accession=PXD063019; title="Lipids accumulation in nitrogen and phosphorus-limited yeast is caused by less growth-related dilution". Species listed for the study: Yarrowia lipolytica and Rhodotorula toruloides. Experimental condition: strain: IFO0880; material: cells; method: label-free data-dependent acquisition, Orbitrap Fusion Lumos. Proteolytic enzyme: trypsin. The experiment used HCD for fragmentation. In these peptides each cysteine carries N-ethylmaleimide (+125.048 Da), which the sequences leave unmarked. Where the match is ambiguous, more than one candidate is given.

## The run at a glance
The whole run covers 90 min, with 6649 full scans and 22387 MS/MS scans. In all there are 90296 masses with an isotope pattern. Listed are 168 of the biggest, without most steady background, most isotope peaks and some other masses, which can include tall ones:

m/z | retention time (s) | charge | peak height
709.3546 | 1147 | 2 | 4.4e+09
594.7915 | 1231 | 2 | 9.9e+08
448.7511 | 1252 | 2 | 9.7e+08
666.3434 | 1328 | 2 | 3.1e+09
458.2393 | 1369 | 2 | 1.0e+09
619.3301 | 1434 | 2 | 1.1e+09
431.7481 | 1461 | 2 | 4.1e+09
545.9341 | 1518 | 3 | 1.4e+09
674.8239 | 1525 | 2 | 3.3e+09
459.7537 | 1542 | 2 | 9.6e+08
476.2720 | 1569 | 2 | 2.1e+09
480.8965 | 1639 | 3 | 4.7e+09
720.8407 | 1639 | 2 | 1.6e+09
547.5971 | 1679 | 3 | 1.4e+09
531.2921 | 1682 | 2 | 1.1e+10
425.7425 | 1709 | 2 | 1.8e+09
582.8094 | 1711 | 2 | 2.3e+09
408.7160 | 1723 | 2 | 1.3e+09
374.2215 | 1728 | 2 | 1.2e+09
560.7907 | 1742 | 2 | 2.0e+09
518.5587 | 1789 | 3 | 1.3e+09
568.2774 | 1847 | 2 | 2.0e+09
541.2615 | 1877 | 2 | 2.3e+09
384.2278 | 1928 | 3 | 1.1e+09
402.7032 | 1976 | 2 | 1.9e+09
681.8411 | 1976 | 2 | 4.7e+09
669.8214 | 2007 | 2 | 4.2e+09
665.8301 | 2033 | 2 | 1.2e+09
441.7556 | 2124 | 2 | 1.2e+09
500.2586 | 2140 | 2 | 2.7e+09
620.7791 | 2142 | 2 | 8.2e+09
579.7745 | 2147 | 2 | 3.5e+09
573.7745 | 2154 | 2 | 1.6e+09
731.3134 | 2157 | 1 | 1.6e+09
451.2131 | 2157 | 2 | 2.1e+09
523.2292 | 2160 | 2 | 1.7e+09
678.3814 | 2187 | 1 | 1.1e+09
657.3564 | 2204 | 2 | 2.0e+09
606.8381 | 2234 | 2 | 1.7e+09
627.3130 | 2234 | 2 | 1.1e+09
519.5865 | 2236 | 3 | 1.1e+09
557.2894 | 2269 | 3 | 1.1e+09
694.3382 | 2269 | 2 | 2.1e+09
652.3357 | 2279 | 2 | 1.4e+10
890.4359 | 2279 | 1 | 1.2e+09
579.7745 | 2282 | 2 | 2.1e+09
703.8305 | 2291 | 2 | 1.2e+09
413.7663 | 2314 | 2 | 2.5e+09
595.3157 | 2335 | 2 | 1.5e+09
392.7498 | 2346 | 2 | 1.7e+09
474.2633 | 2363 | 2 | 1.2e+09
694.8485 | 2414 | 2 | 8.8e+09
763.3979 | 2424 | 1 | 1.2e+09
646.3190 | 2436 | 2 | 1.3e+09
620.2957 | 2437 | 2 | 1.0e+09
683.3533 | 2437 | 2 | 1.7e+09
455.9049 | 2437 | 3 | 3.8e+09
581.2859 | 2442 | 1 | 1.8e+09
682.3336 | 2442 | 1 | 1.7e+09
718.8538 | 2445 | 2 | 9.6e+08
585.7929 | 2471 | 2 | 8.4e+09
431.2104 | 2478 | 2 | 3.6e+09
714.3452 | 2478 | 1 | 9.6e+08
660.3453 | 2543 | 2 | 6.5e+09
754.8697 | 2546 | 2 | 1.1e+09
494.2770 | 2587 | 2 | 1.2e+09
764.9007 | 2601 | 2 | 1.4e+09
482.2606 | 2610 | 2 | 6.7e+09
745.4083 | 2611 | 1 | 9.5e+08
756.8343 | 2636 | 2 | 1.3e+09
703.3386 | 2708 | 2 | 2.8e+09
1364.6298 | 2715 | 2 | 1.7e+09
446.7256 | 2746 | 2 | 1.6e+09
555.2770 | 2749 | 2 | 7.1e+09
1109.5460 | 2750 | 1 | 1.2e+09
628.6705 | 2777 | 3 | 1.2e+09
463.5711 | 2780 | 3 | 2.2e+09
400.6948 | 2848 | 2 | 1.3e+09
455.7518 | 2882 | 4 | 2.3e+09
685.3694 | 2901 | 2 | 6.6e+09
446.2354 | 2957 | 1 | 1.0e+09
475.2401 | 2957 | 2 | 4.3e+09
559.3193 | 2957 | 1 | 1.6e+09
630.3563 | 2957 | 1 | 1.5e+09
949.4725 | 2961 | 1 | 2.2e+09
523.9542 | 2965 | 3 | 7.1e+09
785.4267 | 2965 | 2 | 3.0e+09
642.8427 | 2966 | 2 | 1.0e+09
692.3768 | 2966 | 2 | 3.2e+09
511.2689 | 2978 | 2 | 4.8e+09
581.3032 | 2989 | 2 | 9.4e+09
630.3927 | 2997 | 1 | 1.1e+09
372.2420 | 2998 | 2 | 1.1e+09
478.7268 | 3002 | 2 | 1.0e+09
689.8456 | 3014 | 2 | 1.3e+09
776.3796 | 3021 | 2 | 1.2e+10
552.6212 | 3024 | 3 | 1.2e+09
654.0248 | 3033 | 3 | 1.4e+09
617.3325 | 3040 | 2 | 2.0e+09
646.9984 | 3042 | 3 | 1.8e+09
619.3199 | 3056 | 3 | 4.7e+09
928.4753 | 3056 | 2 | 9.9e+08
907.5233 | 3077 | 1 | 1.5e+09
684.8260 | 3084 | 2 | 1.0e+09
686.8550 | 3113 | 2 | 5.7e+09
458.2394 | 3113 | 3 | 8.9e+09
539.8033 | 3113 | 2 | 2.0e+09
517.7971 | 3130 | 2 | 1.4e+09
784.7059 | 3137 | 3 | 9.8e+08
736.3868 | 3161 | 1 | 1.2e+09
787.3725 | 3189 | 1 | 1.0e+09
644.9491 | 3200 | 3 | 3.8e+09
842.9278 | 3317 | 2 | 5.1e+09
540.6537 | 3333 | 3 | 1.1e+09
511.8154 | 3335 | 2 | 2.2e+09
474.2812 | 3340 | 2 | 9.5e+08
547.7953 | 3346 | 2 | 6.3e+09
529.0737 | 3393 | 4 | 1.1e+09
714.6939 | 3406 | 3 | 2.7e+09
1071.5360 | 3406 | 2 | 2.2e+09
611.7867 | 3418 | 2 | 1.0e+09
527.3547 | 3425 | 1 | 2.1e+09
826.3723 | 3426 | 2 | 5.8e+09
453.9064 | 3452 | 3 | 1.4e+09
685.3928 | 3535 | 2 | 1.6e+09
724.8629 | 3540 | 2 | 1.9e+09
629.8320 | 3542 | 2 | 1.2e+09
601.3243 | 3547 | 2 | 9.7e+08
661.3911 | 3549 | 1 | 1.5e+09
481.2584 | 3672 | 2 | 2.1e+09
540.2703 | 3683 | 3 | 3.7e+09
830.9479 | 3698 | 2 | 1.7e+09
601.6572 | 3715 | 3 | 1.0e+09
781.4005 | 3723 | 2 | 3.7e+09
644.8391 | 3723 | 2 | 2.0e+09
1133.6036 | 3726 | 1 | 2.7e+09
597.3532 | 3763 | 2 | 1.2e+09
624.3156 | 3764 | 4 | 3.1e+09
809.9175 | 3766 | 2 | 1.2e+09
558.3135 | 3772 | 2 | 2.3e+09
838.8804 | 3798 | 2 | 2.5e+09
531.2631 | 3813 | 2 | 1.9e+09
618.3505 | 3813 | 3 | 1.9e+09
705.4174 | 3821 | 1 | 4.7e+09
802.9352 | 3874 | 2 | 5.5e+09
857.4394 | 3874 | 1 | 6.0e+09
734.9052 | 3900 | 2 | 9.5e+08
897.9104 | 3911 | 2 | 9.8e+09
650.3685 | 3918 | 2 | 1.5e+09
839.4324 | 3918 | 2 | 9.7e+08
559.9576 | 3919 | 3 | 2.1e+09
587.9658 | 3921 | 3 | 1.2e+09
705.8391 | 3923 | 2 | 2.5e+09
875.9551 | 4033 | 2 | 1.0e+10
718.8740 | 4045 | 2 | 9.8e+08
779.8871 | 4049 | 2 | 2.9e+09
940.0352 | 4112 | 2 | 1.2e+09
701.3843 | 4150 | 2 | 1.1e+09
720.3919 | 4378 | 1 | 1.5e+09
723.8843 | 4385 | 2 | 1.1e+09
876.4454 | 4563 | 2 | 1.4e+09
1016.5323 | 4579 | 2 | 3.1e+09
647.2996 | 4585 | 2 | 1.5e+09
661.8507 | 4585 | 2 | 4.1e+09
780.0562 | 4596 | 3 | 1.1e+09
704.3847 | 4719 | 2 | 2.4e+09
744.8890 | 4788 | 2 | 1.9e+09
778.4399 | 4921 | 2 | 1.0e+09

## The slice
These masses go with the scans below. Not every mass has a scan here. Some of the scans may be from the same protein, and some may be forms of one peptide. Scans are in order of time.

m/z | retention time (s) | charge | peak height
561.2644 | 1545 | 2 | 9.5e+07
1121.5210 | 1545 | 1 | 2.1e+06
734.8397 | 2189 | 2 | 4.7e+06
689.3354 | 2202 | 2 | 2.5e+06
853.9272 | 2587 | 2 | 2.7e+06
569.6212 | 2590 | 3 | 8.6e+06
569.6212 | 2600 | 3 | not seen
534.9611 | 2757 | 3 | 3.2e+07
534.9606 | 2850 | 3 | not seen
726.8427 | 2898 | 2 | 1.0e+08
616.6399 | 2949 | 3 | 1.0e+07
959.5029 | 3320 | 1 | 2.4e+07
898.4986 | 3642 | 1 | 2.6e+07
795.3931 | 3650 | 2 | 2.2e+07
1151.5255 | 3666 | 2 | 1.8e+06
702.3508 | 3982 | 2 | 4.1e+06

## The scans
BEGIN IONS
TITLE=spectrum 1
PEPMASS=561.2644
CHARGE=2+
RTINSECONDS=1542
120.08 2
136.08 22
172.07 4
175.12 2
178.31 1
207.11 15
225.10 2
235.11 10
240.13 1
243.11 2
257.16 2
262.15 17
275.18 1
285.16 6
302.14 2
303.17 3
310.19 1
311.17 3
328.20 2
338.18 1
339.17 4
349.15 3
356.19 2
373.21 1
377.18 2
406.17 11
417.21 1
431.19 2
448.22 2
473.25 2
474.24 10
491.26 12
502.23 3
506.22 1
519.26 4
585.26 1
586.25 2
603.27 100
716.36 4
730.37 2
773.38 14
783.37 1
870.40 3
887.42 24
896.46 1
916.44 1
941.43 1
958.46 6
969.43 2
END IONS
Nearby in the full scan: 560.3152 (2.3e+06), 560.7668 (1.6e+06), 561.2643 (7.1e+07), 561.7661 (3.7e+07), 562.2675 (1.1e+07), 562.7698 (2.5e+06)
Peptide: YANGIPEDSR - almost certain, 99%
From: BY PROTMAP: gi|342320513|gb|EGU12453.1| Voltage-gated potassium channel beta-2 subunit [Rhodotorula glutinis ATCC 204091] (FGENESH: predicted gene_7.172, A0A0K3CL50)
Matched peaks:
y1: 175.12
y2: 262.15
y3: 377.18
y4: 506.22
y5: 603.27
y5²⁺: 302.14
y6: 716.36
y7: 773.38
y8: 887.42
y9: 958.46
b2: 235.11
b3: 349.15
b4: 406.17
b5: 519.26
y5-H2O: 585.26
y5-NH3: 586.25
y8-NH3: 870.40
y9-NH3: 941.43
b5-NH3: 502.23
a2: 207.11
a5: 491.26
NG internal: 172.07
ANG internal: 243.11
NGI internal: 285.16
ANGI internal: 356.19
immonium Y: 136.08

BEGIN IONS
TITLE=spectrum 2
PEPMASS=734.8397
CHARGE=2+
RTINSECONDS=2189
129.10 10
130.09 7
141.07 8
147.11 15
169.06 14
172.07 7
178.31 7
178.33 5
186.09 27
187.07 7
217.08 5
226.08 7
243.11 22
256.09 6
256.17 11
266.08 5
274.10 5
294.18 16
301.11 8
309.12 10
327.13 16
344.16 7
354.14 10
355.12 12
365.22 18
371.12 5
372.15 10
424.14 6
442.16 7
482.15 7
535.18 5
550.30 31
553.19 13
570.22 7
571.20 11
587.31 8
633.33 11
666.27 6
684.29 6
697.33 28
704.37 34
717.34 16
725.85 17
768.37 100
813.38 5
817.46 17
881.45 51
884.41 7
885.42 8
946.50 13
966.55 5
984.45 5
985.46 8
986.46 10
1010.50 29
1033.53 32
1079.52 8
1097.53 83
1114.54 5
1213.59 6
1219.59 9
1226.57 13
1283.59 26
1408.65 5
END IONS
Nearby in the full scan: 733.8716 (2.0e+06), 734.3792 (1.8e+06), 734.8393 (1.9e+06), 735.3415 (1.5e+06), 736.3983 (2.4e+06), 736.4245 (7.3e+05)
Peptide: ANGESEIAM[Oxidation]GQAFK - almost certain, 99%
From: a variant or close relative of BY PROTMAP: gi|342320513|gb|EGU12453.1| Voltage-gated potassium channel beta-2 subunit [Rhodotorula glutinis ATCC 204091] (FGENESH: predicted gene_7.172, A0A0K3CL50)
Matched peaks:
y1: 147.11
y2: 294.18
y3: 365.22
y5: 550.30
y6: 697.33
y7: 768.37
y8: 881.45
y9: 1010.50
y10: 1097.53
y11: 1226.57
y12: 1283.59
b2: 186.09
b3: 243.11
b4: 372.15
y1-H2O: 129.10
y1-NH3: 130.09
y7-CH4SO: 704.37
y8-CH4SO: 817.46
y9-CH4SO: 946.50
y10-CH4SO: 1033.53
y10-H2O: 1079.52
y12-CH4SO: 1219.59
b2-NH3: 169.06
b3-NH3: 226.08
b4-H2O: 354.14
b4-NH3: 355.12
b5-NH3: 442.16
b6-H2O: 570.22
b6-NH3: 571.20
b7-NH3: 684.29
a4: 344.16
NG internal: 172.07
GE internal: 187.07
ES internal: 217.08
GES-H2O internal: 256.09
GES internal: 274.10
NGE internal: 301.11

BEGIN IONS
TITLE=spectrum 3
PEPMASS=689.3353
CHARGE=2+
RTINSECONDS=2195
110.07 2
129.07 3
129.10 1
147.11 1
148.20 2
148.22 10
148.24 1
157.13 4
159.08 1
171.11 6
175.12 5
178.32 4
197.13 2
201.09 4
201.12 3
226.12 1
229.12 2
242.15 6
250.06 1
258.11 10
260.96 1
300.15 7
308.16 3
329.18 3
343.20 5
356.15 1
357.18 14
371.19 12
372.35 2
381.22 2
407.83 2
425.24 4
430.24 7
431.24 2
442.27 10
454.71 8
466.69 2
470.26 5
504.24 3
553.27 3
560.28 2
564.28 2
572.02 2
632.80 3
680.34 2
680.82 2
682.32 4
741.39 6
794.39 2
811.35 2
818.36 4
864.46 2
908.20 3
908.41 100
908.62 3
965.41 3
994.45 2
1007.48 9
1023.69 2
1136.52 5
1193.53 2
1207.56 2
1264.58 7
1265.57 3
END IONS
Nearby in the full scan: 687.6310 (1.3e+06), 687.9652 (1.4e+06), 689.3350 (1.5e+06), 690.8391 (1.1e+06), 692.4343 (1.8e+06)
Peptide: IGAEVPQ[Deamidated]EQYSR - almost certain, 99%
From: BY PROTMAP: gi|342320513|gb|EGU12453.1| Voltage-gated potassium channel beta-2 subunit [Rhodotorula glutinis ATCC 204091] (FGENESH: predicted gene_7.172, A0A0K3CL50)
Matched peaks:
y1: 175.12
y4: 553.27
y5: 682.32
y6: 811.35
y7: 908.41
y7²⁺: 454.71
y8: 1007.48
y8²⁺: 504.24
y9: 1136.52
y10: 1207.56
y11: 1264.58
y11²⁺: 632.80
b2: 171.11
b3: 242.15
b4: 371.19
b5: 470.26
a4: 343.20
a5: 442.27
prec-NH3²⁺: 680.82
GA internal: 129.07
AE internal: 201.09
EV-CO internal: 201.12
EV internal: 229.12
EQ internal: 258.11
AEV internal: 300.15
GAEV internal: 357.18

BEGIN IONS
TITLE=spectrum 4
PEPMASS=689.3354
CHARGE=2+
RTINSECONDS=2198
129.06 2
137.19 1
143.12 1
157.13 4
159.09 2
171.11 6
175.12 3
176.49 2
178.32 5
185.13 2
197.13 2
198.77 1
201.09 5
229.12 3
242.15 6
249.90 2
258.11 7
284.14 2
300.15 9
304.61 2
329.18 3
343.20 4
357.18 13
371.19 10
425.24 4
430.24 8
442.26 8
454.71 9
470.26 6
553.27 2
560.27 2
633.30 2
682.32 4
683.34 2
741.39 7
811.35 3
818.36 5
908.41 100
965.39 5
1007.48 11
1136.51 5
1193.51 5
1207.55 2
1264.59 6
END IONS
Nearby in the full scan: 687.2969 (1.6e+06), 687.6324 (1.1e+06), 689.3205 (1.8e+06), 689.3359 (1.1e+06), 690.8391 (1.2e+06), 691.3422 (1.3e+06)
The same precursor as scan 3 and at about the same time. The peaks in common include that scan's y5, y6, y7, y7²⁺, y8, y9, y10 and y11.
Peptide: IGAEVPQ[Deamidated]EQYSR - almost certain, 99%
From: BY PROTMAP: gi|342320513|gb|EGU12453.1| Voltage-gated potassium channel beta-2 subunit [Rhodotorula glutinis ATCC 204091] (FGENESH: predicted gene_7.172, A0A0K3CL50)
Matched peaks:
y1: 175.12
y4: 553.27
y5: 682.32
y6: 811.35
y7: 908.41
y7²⁺: 454.71
y8: 1007.48
y9: 1136.51
y10: 1207.55
y11: 1264.59
b2: 171.11
b3: 242.15
b4: 371.19
b5: 470.26
a2: 143.12
a4: 343.20
a5: 442.26
GA internal: 129.06
VP internal: 197.13
AE internal: 201.09
EV internal: 229.12
EQ internal: 258.11
AEV internal: 300.15
GAEV internal: 357.18

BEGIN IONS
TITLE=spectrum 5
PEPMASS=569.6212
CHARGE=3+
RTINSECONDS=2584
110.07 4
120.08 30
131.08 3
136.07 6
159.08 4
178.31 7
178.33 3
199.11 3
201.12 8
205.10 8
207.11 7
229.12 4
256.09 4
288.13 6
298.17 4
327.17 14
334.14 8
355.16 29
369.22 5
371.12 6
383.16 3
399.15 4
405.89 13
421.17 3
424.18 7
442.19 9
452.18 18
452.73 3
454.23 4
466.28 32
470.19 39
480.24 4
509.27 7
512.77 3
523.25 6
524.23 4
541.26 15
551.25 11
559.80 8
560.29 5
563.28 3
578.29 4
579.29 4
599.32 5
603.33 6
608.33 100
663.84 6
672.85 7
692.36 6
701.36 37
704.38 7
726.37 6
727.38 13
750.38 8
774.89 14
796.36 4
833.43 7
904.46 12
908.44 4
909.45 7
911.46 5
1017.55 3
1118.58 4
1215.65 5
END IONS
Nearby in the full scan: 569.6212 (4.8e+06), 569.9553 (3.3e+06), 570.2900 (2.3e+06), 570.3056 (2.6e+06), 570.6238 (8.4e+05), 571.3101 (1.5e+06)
Peptide: ASFGEPTLAETHPPPR - almost certain, 99%
From: FGENESH: predicted gene_7.530 protein (FGENESH: predicted gene_7.530, A0A0K3CF11)
Matched peaks:
y3: 369.22
y4: 466.28
y5: 603.33
y6: 704.38
y7: 833.43
y8: 904.46
y8²⁺: 452.73
y9: 1017.55
y9²⁺: 509.27
y10: 1118.58
y10²⁺: 559.80
y11: 1215.65
y11²⁺: 608.33
y12²⁺: 672.85
y13²⁺: 701.36
y14²⁺: 774.89
b2: 159.08
y11-H2O²⁺: 599.32
y12-H2O²⁺: 663.84
y13-H2O²⁺: 692.36
b3-H2O: 288.13
a2: 131.08
PT internal: 199.11
FG internal: 205.10
FGE internal: 334.14
immonium H: 110.07
immonium F: 120.08

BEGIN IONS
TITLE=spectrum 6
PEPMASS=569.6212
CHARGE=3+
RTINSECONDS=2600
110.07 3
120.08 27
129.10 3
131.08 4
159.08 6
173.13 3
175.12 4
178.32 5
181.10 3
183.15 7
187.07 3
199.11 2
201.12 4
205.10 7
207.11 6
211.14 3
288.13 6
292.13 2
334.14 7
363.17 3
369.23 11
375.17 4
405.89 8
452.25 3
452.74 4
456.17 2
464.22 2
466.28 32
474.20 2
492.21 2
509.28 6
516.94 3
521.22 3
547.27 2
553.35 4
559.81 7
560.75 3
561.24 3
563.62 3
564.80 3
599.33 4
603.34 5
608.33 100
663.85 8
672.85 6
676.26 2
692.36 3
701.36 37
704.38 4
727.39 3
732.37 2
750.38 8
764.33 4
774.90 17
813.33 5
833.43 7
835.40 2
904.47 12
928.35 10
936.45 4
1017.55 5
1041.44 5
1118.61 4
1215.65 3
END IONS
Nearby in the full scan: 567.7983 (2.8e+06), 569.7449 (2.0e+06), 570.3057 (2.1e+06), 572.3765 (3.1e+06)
The same precursor as scan 5 and at about the same time. The peaks in common include that scan's y9, y9²⁺, y10²⁺, y11, y11²⁺, y12²⁺, y13²⁺ and y14²⁺.
Peptide: ASFGEPTLAETHPPPR - almost certain, 99%
From: FGENESH: predicted gene_7.530 protein (FGENESH: predicted gene_7.530, A0A0K3CF11)
Matched peaks:
y1: 175.12
y3: 369.23
y4: 466.28
y5: 603.34
y6: 704.38
y7: 833.43
y8: 904.47
y8²⁺: 452.74
y9: 1017.55
y9²⁺: 509.28
y10: 1118.61
y10²⁺: 559.81
y11: 1215.65
y11²⁺: 608.33
y12²⁺: 672.85
y13²⁺: 701.36
y14²⁺: 774.90
y14³⁺: 516.94
b2: 159.08
b4: 363.17
b5: 492.21
y11-H2O²⁺: 599.33
y12-H2O²⁺: 663.85
y13-H2O²⁺: 692.36
b3-H2O: 288.13
b5-H2O: 474.20
a2: 131.08
a5: 464.22
prec-H2O³⁺: 563.62
PT-H2O internal: 181.10
GE internal: 187.07
PT internal: 199.11
FG internal: 205.10
SFG internal: 292.13
FGE internal: 334.14
immonium H: 110.07
immonium F: 120.08

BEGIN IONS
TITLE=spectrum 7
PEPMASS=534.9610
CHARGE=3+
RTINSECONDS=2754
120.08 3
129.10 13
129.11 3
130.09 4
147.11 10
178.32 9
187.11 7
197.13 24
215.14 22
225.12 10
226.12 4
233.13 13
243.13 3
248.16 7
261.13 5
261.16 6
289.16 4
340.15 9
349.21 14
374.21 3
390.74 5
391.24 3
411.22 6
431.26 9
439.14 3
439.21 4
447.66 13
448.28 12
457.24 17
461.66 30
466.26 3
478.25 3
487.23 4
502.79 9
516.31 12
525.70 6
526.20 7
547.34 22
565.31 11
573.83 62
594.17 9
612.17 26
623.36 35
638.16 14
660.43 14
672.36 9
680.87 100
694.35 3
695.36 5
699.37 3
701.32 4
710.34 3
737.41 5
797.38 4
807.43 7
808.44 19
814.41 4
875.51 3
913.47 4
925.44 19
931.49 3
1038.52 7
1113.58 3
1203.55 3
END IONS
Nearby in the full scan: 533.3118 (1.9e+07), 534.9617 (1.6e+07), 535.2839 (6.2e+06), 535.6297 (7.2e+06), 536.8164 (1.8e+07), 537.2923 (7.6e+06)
Peptide: ELDVDRSQIVVTTK - almost certain, 99%
From: BY PROTMAP: gi|342320513|gb|EGU12453.1| Voltage-gated potassium channel beta-2 subunit [Rhodotorula glutinis ATCC 204091] (FGENESH: predicted gene_7.172, A0A0K3CL50)
Matched peaks:
y1: 147.11
y2: 248.16
y3: 349.21
y4: 448.28
y5: 547.34
y6: 660.43
y8: 875.51
y9²⁺: 516.31
y10²⁺: 573.83
y11²⁺: 623.36
y12²⁺: 680.87
y13²⁺: 737.41
b2: 243.13
y1-H2O: 129.10
y1-NH3: 130.09
y10-NH3²⁺: 565.31
y12-NH3²⁺: 672.36
b2-H2O: 225.12
b3-H2O: 340.15
b4-H2O: 439.21
b6-H2O: 710.34
b7-H2O: 797.38
b8-H2O: 925.44
b9-H2O: 1038.52
a2: 215.14
DRSQ internal: 487.23
immonium R: 129.11

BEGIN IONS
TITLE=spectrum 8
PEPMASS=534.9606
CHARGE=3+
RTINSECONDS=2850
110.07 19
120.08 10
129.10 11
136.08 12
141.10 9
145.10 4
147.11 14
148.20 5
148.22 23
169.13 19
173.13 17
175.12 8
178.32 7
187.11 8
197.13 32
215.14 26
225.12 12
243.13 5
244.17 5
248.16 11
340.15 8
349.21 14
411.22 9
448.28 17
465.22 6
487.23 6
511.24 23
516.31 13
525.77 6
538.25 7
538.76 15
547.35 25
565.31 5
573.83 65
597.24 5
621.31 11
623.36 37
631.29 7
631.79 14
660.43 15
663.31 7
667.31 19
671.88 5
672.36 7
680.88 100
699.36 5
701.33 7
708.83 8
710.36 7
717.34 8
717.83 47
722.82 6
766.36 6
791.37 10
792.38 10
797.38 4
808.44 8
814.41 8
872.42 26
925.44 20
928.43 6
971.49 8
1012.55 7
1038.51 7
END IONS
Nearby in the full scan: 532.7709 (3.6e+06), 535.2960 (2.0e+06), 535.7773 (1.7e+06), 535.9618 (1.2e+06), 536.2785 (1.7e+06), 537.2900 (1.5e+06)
The same precursor as scan 7, but 2 min later. The peaks in common include that scan's y3, y4, y5, y6, y9²⁺, y10²⁺, y11²⁺ and y12²⁺.
Peptide: ELDVDRSQIVVTTK - almost certain, 99%
From: BY PROTMAP: gi|342320513|gb|EGU12453.1| Voltage-gated potassium channel beta-2 subunit [Rhodotorula glutinis ATCC 204091] (FGENESH: predicted gene_7.172, A0A0K3CL50)
Matched peaks:
y1: 147.11
y2: 248.16
y3: 349.21
y4: 448.28
y5: 547.35
y6: 660.43
y9²⁺: 516.31
y10²⁺: 573.83
y11²⁺: 623.36
y12²⁺: 680.88
b2: 243.13
y1-H2O: 129.10
y10-NH3²⁺: 565.31
y12-H2O²⁺: 671.88
y12-NH3²⁺: 672.36
b2-H2O: 225.12
b3-H2O: 340.15
b7-H2O: 797.38
b8-H2O: 925.44
b9-H2O: 1038.51
a2: 215.14
DRSQ internal: 487.23

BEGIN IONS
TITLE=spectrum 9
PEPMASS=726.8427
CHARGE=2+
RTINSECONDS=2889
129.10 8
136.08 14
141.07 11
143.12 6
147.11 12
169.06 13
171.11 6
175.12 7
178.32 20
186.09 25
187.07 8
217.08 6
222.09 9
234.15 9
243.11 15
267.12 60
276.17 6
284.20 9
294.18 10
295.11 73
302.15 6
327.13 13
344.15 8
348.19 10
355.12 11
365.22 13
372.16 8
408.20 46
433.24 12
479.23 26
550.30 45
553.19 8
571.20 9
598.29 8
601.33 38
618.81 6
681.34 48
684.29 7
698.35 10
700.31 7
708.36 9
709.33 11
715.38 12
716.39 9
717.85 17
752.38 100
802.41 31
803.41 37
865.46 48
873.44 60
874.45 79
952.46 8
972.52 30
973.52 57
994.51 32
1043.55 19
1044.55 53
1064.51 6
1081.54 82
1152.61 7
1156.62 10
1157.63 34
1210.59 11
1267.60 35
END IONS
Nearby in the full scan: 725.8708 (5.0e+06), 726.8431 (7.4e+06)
Relative to scan 2, this peptide measures about 15.99 Da lighter. Recurring here: that scan's b2, b3, b4, y1, y2, y3 and y5. Shifted by that mass: scan 2's y6 to 681.34, y7 to 752.38, y8 to 865.46, y9 to 994.51, y10 to 1081.54.
Peptide: ANGESEIAMGQAFK - almost certain, 99%
From: a variant or close relative of BY PROTMAP: gi|342320513|gb|EGU12453.1| Voltage-gated potassium channel beta-2 subunit [Rhodotorula glutinis ATCC 204091] (FGENESH: predicted gene_7.172, A0A0K3CL50)
Matched peaks:
y1: 147.11
y2: 294.18
y3: 365.22
y5: 550.30
y6: 681.34
y7: 752.38
y8: 865.46
y8²⁺: 433.24
y9: 994.51
y10: 1081.54
y11: 1210.59
y12: 1267.60
b2: 186.09
b3: 243.11
b4: 372.16
y1-H2O: 129.10
y3-NH3: 348.19
y10-NH3: 1064.51
b2-NH3: 169.06
b4-NH3: 355.12
b6-NH3: 571.20
b7-NH3: 684.29
prec-H2O²⁺: 717.85

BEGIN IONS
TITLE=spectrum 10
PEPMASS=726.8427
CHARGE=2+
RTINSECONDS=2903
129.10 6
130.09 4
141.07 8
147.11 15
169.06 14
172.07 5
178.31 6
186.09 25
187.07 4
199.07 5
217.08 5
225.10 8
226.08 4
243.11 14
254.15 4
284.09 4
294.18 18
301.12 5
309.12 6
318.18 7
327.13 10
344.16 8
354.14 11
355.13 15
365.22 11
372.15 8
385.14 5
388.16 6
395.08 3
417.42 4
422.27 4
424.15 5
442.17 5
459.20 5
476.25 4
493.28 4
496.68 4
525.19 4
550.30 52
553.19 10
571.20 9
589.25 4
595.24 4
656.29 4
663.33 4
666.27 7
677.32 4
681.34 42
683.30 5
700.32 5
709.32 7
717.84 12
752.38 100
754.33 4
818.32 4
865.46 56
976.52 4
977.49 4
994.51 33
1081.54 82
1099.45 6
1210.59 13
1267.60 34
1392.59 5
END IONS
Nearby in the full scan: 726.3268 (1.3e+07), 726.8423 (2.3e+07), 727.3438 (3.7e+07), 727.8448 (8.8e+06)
Same precursor as scan 9 and at about the same time. The peaks in common include that scan's y5, y6, y7, y8, y9, y10, y11 and y12.
Peptide: ANGESEIAMGQAFK - almost certain, 99%
From: a variant or close relative of BY PROTMAP: gi|342320513|gb|EGU12453.1| Voltage-gated potassium channel beta-2 subunit [Rhodotorula glutinis ATCC 204091] (FGENESH: predicted gene_7.172, A0A0K3CL50)
Matched peaks:
y1: 147.11
y2: 294.18
y3: 365.22
y4: 493.28
y5: 550.30
y6: 681.34
y7: 752.38
y8: 865.46
y9: 994.51
y10: 1081.54
y11: 1210.59
y12: 1267.60
b2: 186.09
b3: 243.11
b4: 372.15
y1-H2O: 129.10
y1-NH3: 130.09
y4-NH3: 476.25
b2-NH3: 169.06
b3-H2O: 225.10
b3-NH3: 226.08
b4-H2O: 354.14
b4-NH3: 355.13
b6-NH3: 571.20
b7-H2O: 683.30
b8-H2O: 754.33
a4: 344.16
prec-H2O²⁺: 717.84
NG internal: 172.07
GE internal: 187.07
ES-H2O internal: 199.07
ES internal: 217.08
NGE internal: 301.12

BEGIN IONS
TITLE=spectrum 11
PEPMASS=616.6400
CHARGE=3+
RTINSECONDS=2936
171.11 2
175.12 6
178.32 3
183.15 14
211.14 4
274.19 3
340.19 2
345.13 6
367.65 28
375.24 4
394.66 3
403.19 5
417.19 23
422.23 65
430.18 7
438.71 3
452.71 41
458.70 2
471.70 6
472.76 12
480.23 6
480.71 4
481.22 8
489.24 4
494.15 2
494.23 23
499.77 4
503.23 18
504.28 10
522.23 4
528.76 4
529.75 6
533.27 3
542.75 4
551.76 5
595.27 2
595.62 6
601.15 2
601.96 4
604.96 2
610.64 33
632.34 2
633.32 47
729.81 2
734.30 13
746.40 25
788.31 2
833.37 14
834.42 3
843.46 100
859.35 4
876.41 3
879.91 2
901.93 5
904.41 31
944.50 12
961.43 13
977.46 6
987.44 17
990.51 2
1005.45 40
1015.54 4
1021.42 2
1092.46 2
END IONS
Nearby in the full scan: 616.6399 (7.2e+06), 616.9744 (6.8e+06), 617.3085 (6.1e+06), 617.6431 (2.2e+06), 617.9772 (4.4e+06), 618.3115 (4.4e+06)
Peptide: CHRPDVATPIEETVR - almost certain, 99%
From: BY PROTMAP: gi|342320513|gb|EGU12453.1| Voltage-gated potassium channel beta-2 subunit [Rhodotorula glutinis ATCC 204091] (FGENESH: predicted gene_7.172, A0A0K3CL50)
Matched peaks:
y1: 175.12
y2: 274.19
y3: 375.24
y4: 504.28
y5: 633.32
y6: 746.40
y7: 843.46
y7²⁺: 422.23
y8: 944.50
y8²⁺: 472.76
y9: 1015.54
b3: 522.23
b5: 734.30
b5²⁺: 367.65
b6: 833.37
b6²⁺: 417.19
b7: 904.41
b7²⁺: 452.71
b8: 1005.45
b8²⁺: 503.23
b9²⁺: 551.76
b8-H2O: 987.44
b9-H2O²⁺: 542.75
a3: 494.23
a7: 876.41
a8: 977.46
prec-H2O³⁺: 610.64
VA internal: 171.11
PI-CO internal: 183.15
PI internal: 211.14
PIE internal: 340.19

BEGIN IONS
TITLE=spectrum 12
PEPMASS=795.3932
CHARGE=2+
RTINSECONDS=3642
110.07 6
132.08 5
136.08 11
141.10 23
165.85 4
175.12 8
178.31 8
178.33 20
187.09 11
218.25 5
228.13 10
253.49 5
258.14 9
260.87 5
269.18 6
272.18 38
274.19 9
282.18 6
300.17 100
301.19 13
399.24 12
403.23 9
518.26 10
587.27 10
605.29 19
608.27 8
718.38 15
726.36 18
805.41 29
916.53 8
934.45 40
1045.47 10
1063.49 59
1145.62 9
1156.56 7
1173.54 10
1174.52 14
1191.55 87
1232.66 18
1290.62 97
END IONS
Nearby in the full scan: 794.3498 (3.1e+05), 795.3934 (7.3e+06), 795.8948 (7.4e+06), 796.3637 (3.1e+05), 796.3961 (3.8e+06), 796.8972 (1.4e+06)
Peptide: LWVQEESLSDEVR - almost certain, 99%
From: BY PROTMAP: gi|472585171|gb|EMS22737.1| xaa-pro aminopeptidase [Rhodosporidium toruloides NP11] gi|647400063|emb|CDR45168.1| RHTO0S10e05952g1_1 [Rhodosporidium toruloides] (FGENESH: predicted gene_6.155, A0A0K3CFN2)
Matched peaks:
y1: 175.12
y2: 274.19
y3: 403.23
y4: 518.26
y5: 605.29
y6: 718.38
y7: 805.41
y8: 934.45
y9: 1063.49
y10: 1191.55
y11: 1290.62
b2: 300.17
b3: 399.24
y10-H2O: 1173.54
y10-NH3: 1174.52
a2: 272.18
VQ internal: 228.13

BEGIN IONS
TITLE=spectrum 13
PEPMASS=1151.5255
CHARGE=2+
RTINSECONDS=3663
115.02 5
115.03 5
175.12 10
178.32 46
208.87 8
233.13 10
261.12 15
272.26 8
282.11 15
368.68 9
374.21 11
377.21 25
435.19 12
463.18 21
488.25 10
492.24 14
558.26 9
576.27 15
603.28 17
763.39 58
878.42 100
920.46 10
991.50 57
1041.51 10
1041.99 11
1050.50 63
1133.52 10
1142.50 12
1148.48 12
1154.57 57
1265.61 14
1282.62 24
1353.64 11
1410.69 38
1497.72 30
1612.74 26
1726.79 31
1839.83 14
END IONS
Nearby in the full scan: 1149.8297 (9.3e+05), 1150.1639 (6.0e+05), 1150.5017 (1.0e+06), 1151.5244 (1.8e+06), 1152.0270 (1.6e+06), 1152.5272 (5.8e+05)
Peptide: DSPYLNDSGAQYLDGTIDTTR - almost certain, 99%
From: BY PROTMAP: gi|472585171|gb|EMS22737.1| xaa-pro aminopeptidase [Rhodosporidium toruloides NP11] gi|647400063|emb|CDR45168.1| RHTO0S10e05952g1_1 [Rhodosporidium toruloides] (FGENESH: predicted gene_6.155, A0A0K3CFN2)
Matched peaks:
y1: 175.12
y3: 377.21
y4: 492.24
y7: 763.39
y8: 878.42
y9: 991.50
y10: 1154.57
y11: 1282.62
y12: 1353.64
y13: 1410.69
y14: 1497.72
y15: 1612.74
y16: 1726.79
y19²⁺: 1050.50
b4: 463.18
b5: 576.27
b11: 1148.48
y11-NH3: 1265.61
y19-NH3²⁺: 1041.99
b3-H2O: 282.11
b5-H2O: 558.26
a4: 435.19
prec-H2O²⁺: 1142.50
PY-CO internal: 233.13
PY internal: 261.12
PYL internal: 374.21
PYLN internal: 488.25
PYLND internal: 603.28

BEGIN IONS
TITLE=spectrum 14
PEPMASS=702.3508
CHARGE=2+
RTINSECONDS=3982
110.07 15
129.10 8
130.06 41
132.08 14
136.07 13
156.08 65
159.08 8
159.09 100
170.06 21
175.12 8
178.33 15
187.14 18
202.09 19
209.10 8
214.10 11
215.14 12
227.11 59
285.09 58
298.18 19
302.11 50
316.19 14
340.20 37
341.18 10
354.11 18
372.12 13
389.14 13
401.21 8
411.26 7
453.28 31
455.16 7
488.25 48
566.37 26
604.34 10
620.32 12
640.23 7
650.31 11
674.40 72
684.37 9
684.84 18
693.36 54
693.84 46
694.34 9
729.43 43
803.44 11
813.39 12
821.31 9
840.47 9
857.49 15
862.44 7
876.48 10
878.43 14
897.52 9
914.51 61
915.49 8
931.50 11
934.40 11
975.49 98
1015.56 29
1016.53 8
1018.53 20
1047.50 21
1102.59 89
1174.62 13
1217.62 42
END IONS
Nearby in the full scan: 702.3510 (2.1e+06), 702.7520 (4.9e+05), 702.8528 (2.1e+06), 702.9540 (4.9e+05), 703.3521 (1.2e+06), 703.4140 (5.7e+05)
Peptide: WDSTGQYILIAH - almost certain, 99%
From: AarF domain-containing kinase (Rt10032_c02g1169, A0A511K9Y4)
Matched peaks:
y1: 156.08
y2: 227.11
y3: 340.20
y4: 453.28
y5: 566.37
y6: 729.43
y7: 857.49
y8: 914.51
y9: 1015.56
y10: 1102.59
y11: 1217.62
b2: 302.11
b3: 389.14
y2-H2O: 209.10
y7-NH3: 840.47
b7-NH3: 821.31
b8-NH3: 934.40
prec-NH3²⁺: 693.84
TG internal: 159.08
immonium H: 110.07
immonium Y: 136.07
immonium W: 159.09

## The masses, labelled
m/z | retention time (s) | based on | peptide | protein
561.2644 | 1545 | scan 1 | YANGIPEDSR | BY PROTMAP: gi|342320513|gb|EGU12453.1| Voltage-gated potassium channel beta-2 subunit [Rhodotorula glutinis ATCC 204091] (A0A0K3CL50)
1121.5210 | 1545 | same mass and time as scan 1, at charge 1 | YANGIPEDSR | BY PROTMAP: gi|342320513|gb|EGU12453.1| Voltage-gated potassium channel beta-2 subunit [Rhodotorula glutinis ATCC 204091] (A0A0K3CL50)
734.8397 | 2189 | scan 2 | ANGESEIAM[Oxidation]GQAFK | a variant or close relative of BY PROTMAP: gi|342320513|gb|EGU12453.1| Voltage-gated potassium channel beta-2 subunit [Rhodotorula glutinis ATCC 204091] (A0A0K3CL50)
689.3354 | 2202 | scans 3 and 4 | IGAEVPQ[Deamidated]EQYSR | BY PROTMAP: gi|342320513|gb|EGU12453.1| Voltage-gated potassium channel beta-2 subunit [Rhodotorula glutinis ATCC 204091] (A0A0K3CL50)
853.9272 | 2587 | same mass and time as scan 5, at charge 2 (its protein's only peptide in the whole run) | ASFGEPTLAETHPPPR | FGENESH: predicted gene_7.530 protein (A0A0K3CF11) (rests on one peptide)
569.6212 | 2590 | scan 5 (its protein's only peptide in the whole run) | ASFGEPTLAETHPPPR | FGENESH: predicted gene_7.530 protein (A0A0K3CF11) (rests on one peptide)
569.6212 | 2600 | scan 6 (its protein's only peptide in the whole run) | ASFGEPTLAETHPPPR | FGENESH: predicted gene_7.530 protein (A0A0K3CF11) (rests on one peptide)
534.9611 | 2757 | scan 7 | ELDVDRSQIVVTTK | BY PROTMAP: gi|342320513|gb|EGU12453.1| Voltage-gated potassium channel beta-2 subunit [Rhodotorula glutinis ATCC 204091] (A0A0K3CL50)
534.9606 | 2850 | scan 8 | ELDVDRSQIVVTTK | BY PROTMAP: gi|342320513|gb|EGU12453.1| Voltage-gated potassium channel beta-2 subunit [Rhodotorula glutinis ATCC 204091] (A0A0K3CL50)
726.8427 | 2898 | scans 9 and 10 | ANGESEIAMGQAFK | a variant or close relative of BY PROTMAP: gi|342320513|gb|EGU12453.1| Voltage-gated potassium channel beta-2 subunit [Rhodotorula glutinis ATCC 204091] (A0A0K3CL50)
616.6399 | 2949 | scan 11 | CHRPDVATPIEETVR | BY PROTMAP: gi|342320513|gb|EGU12453.1| Voltage-gated potassium channel beta-2 subunit [Rhodotorula glutinis ATCC 204091] (A0A0K3CL50)
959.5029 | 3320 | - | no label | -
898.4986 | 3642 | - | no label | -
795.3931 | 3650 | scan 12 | LWVQEESLSDEVR | BY PROTMAP: gi|472585171|gb|EMS22737.1| xaa-pro aminopeptidase [Rhodosporidium toruloides NP11] gi|647400063|emb|CDR45168.1| RHTO0S10e05952g1_1 [Rhodosporidium toruloides] (A0A0K3CFN2)
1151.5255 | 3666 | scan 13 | DSPYLNDSGAQYLDGTIDTTR | BY PROTMAP: gi|472585171|gb|EMS22737.1| xaa-pro aminopeptidase [Rhodosporidium toruloides NP11] gi|647400063|emb|CDR45168.1| RHTO0S10e05952g1_1 [Rhodosporidium toruloides] (A0A0K3CFN2)
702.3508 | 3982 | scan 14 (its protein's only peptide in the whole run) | WDSTGQYILIAH | AarF domain-containing kinase (A0A511K9Y4) (rests on one peptide)

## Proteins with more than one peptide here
- Scans 1, 2, 3, 4, 7, 8, 9, 10 and 11: 5 peptides of BY PROTMAP: gi|342320513|gb|EGU12453.1| Voltage-gated potassium channel beta-2 subunit [Rhodotorula glutinis ATCC 204091] (FGENESH: predicted gene_7.172, A0A0K3CL50) or of its close relatives.
- Scans 12 and 13: 2 peptides of BY PROTMAP: gi|472585171|gb|EMS22737.1| xaa-pro aminopeptidase [Rhodosporidium toruloides NP11] gi|647400063|emb|CDR45168.1| RHTO0S10e05952g1_1 [Rhodosporidium toruloides] (FGENESH: predicted gene_6.155, A0A0K3CFN2). These scans cover residues 283-295 and 443-463 of its 648 residues.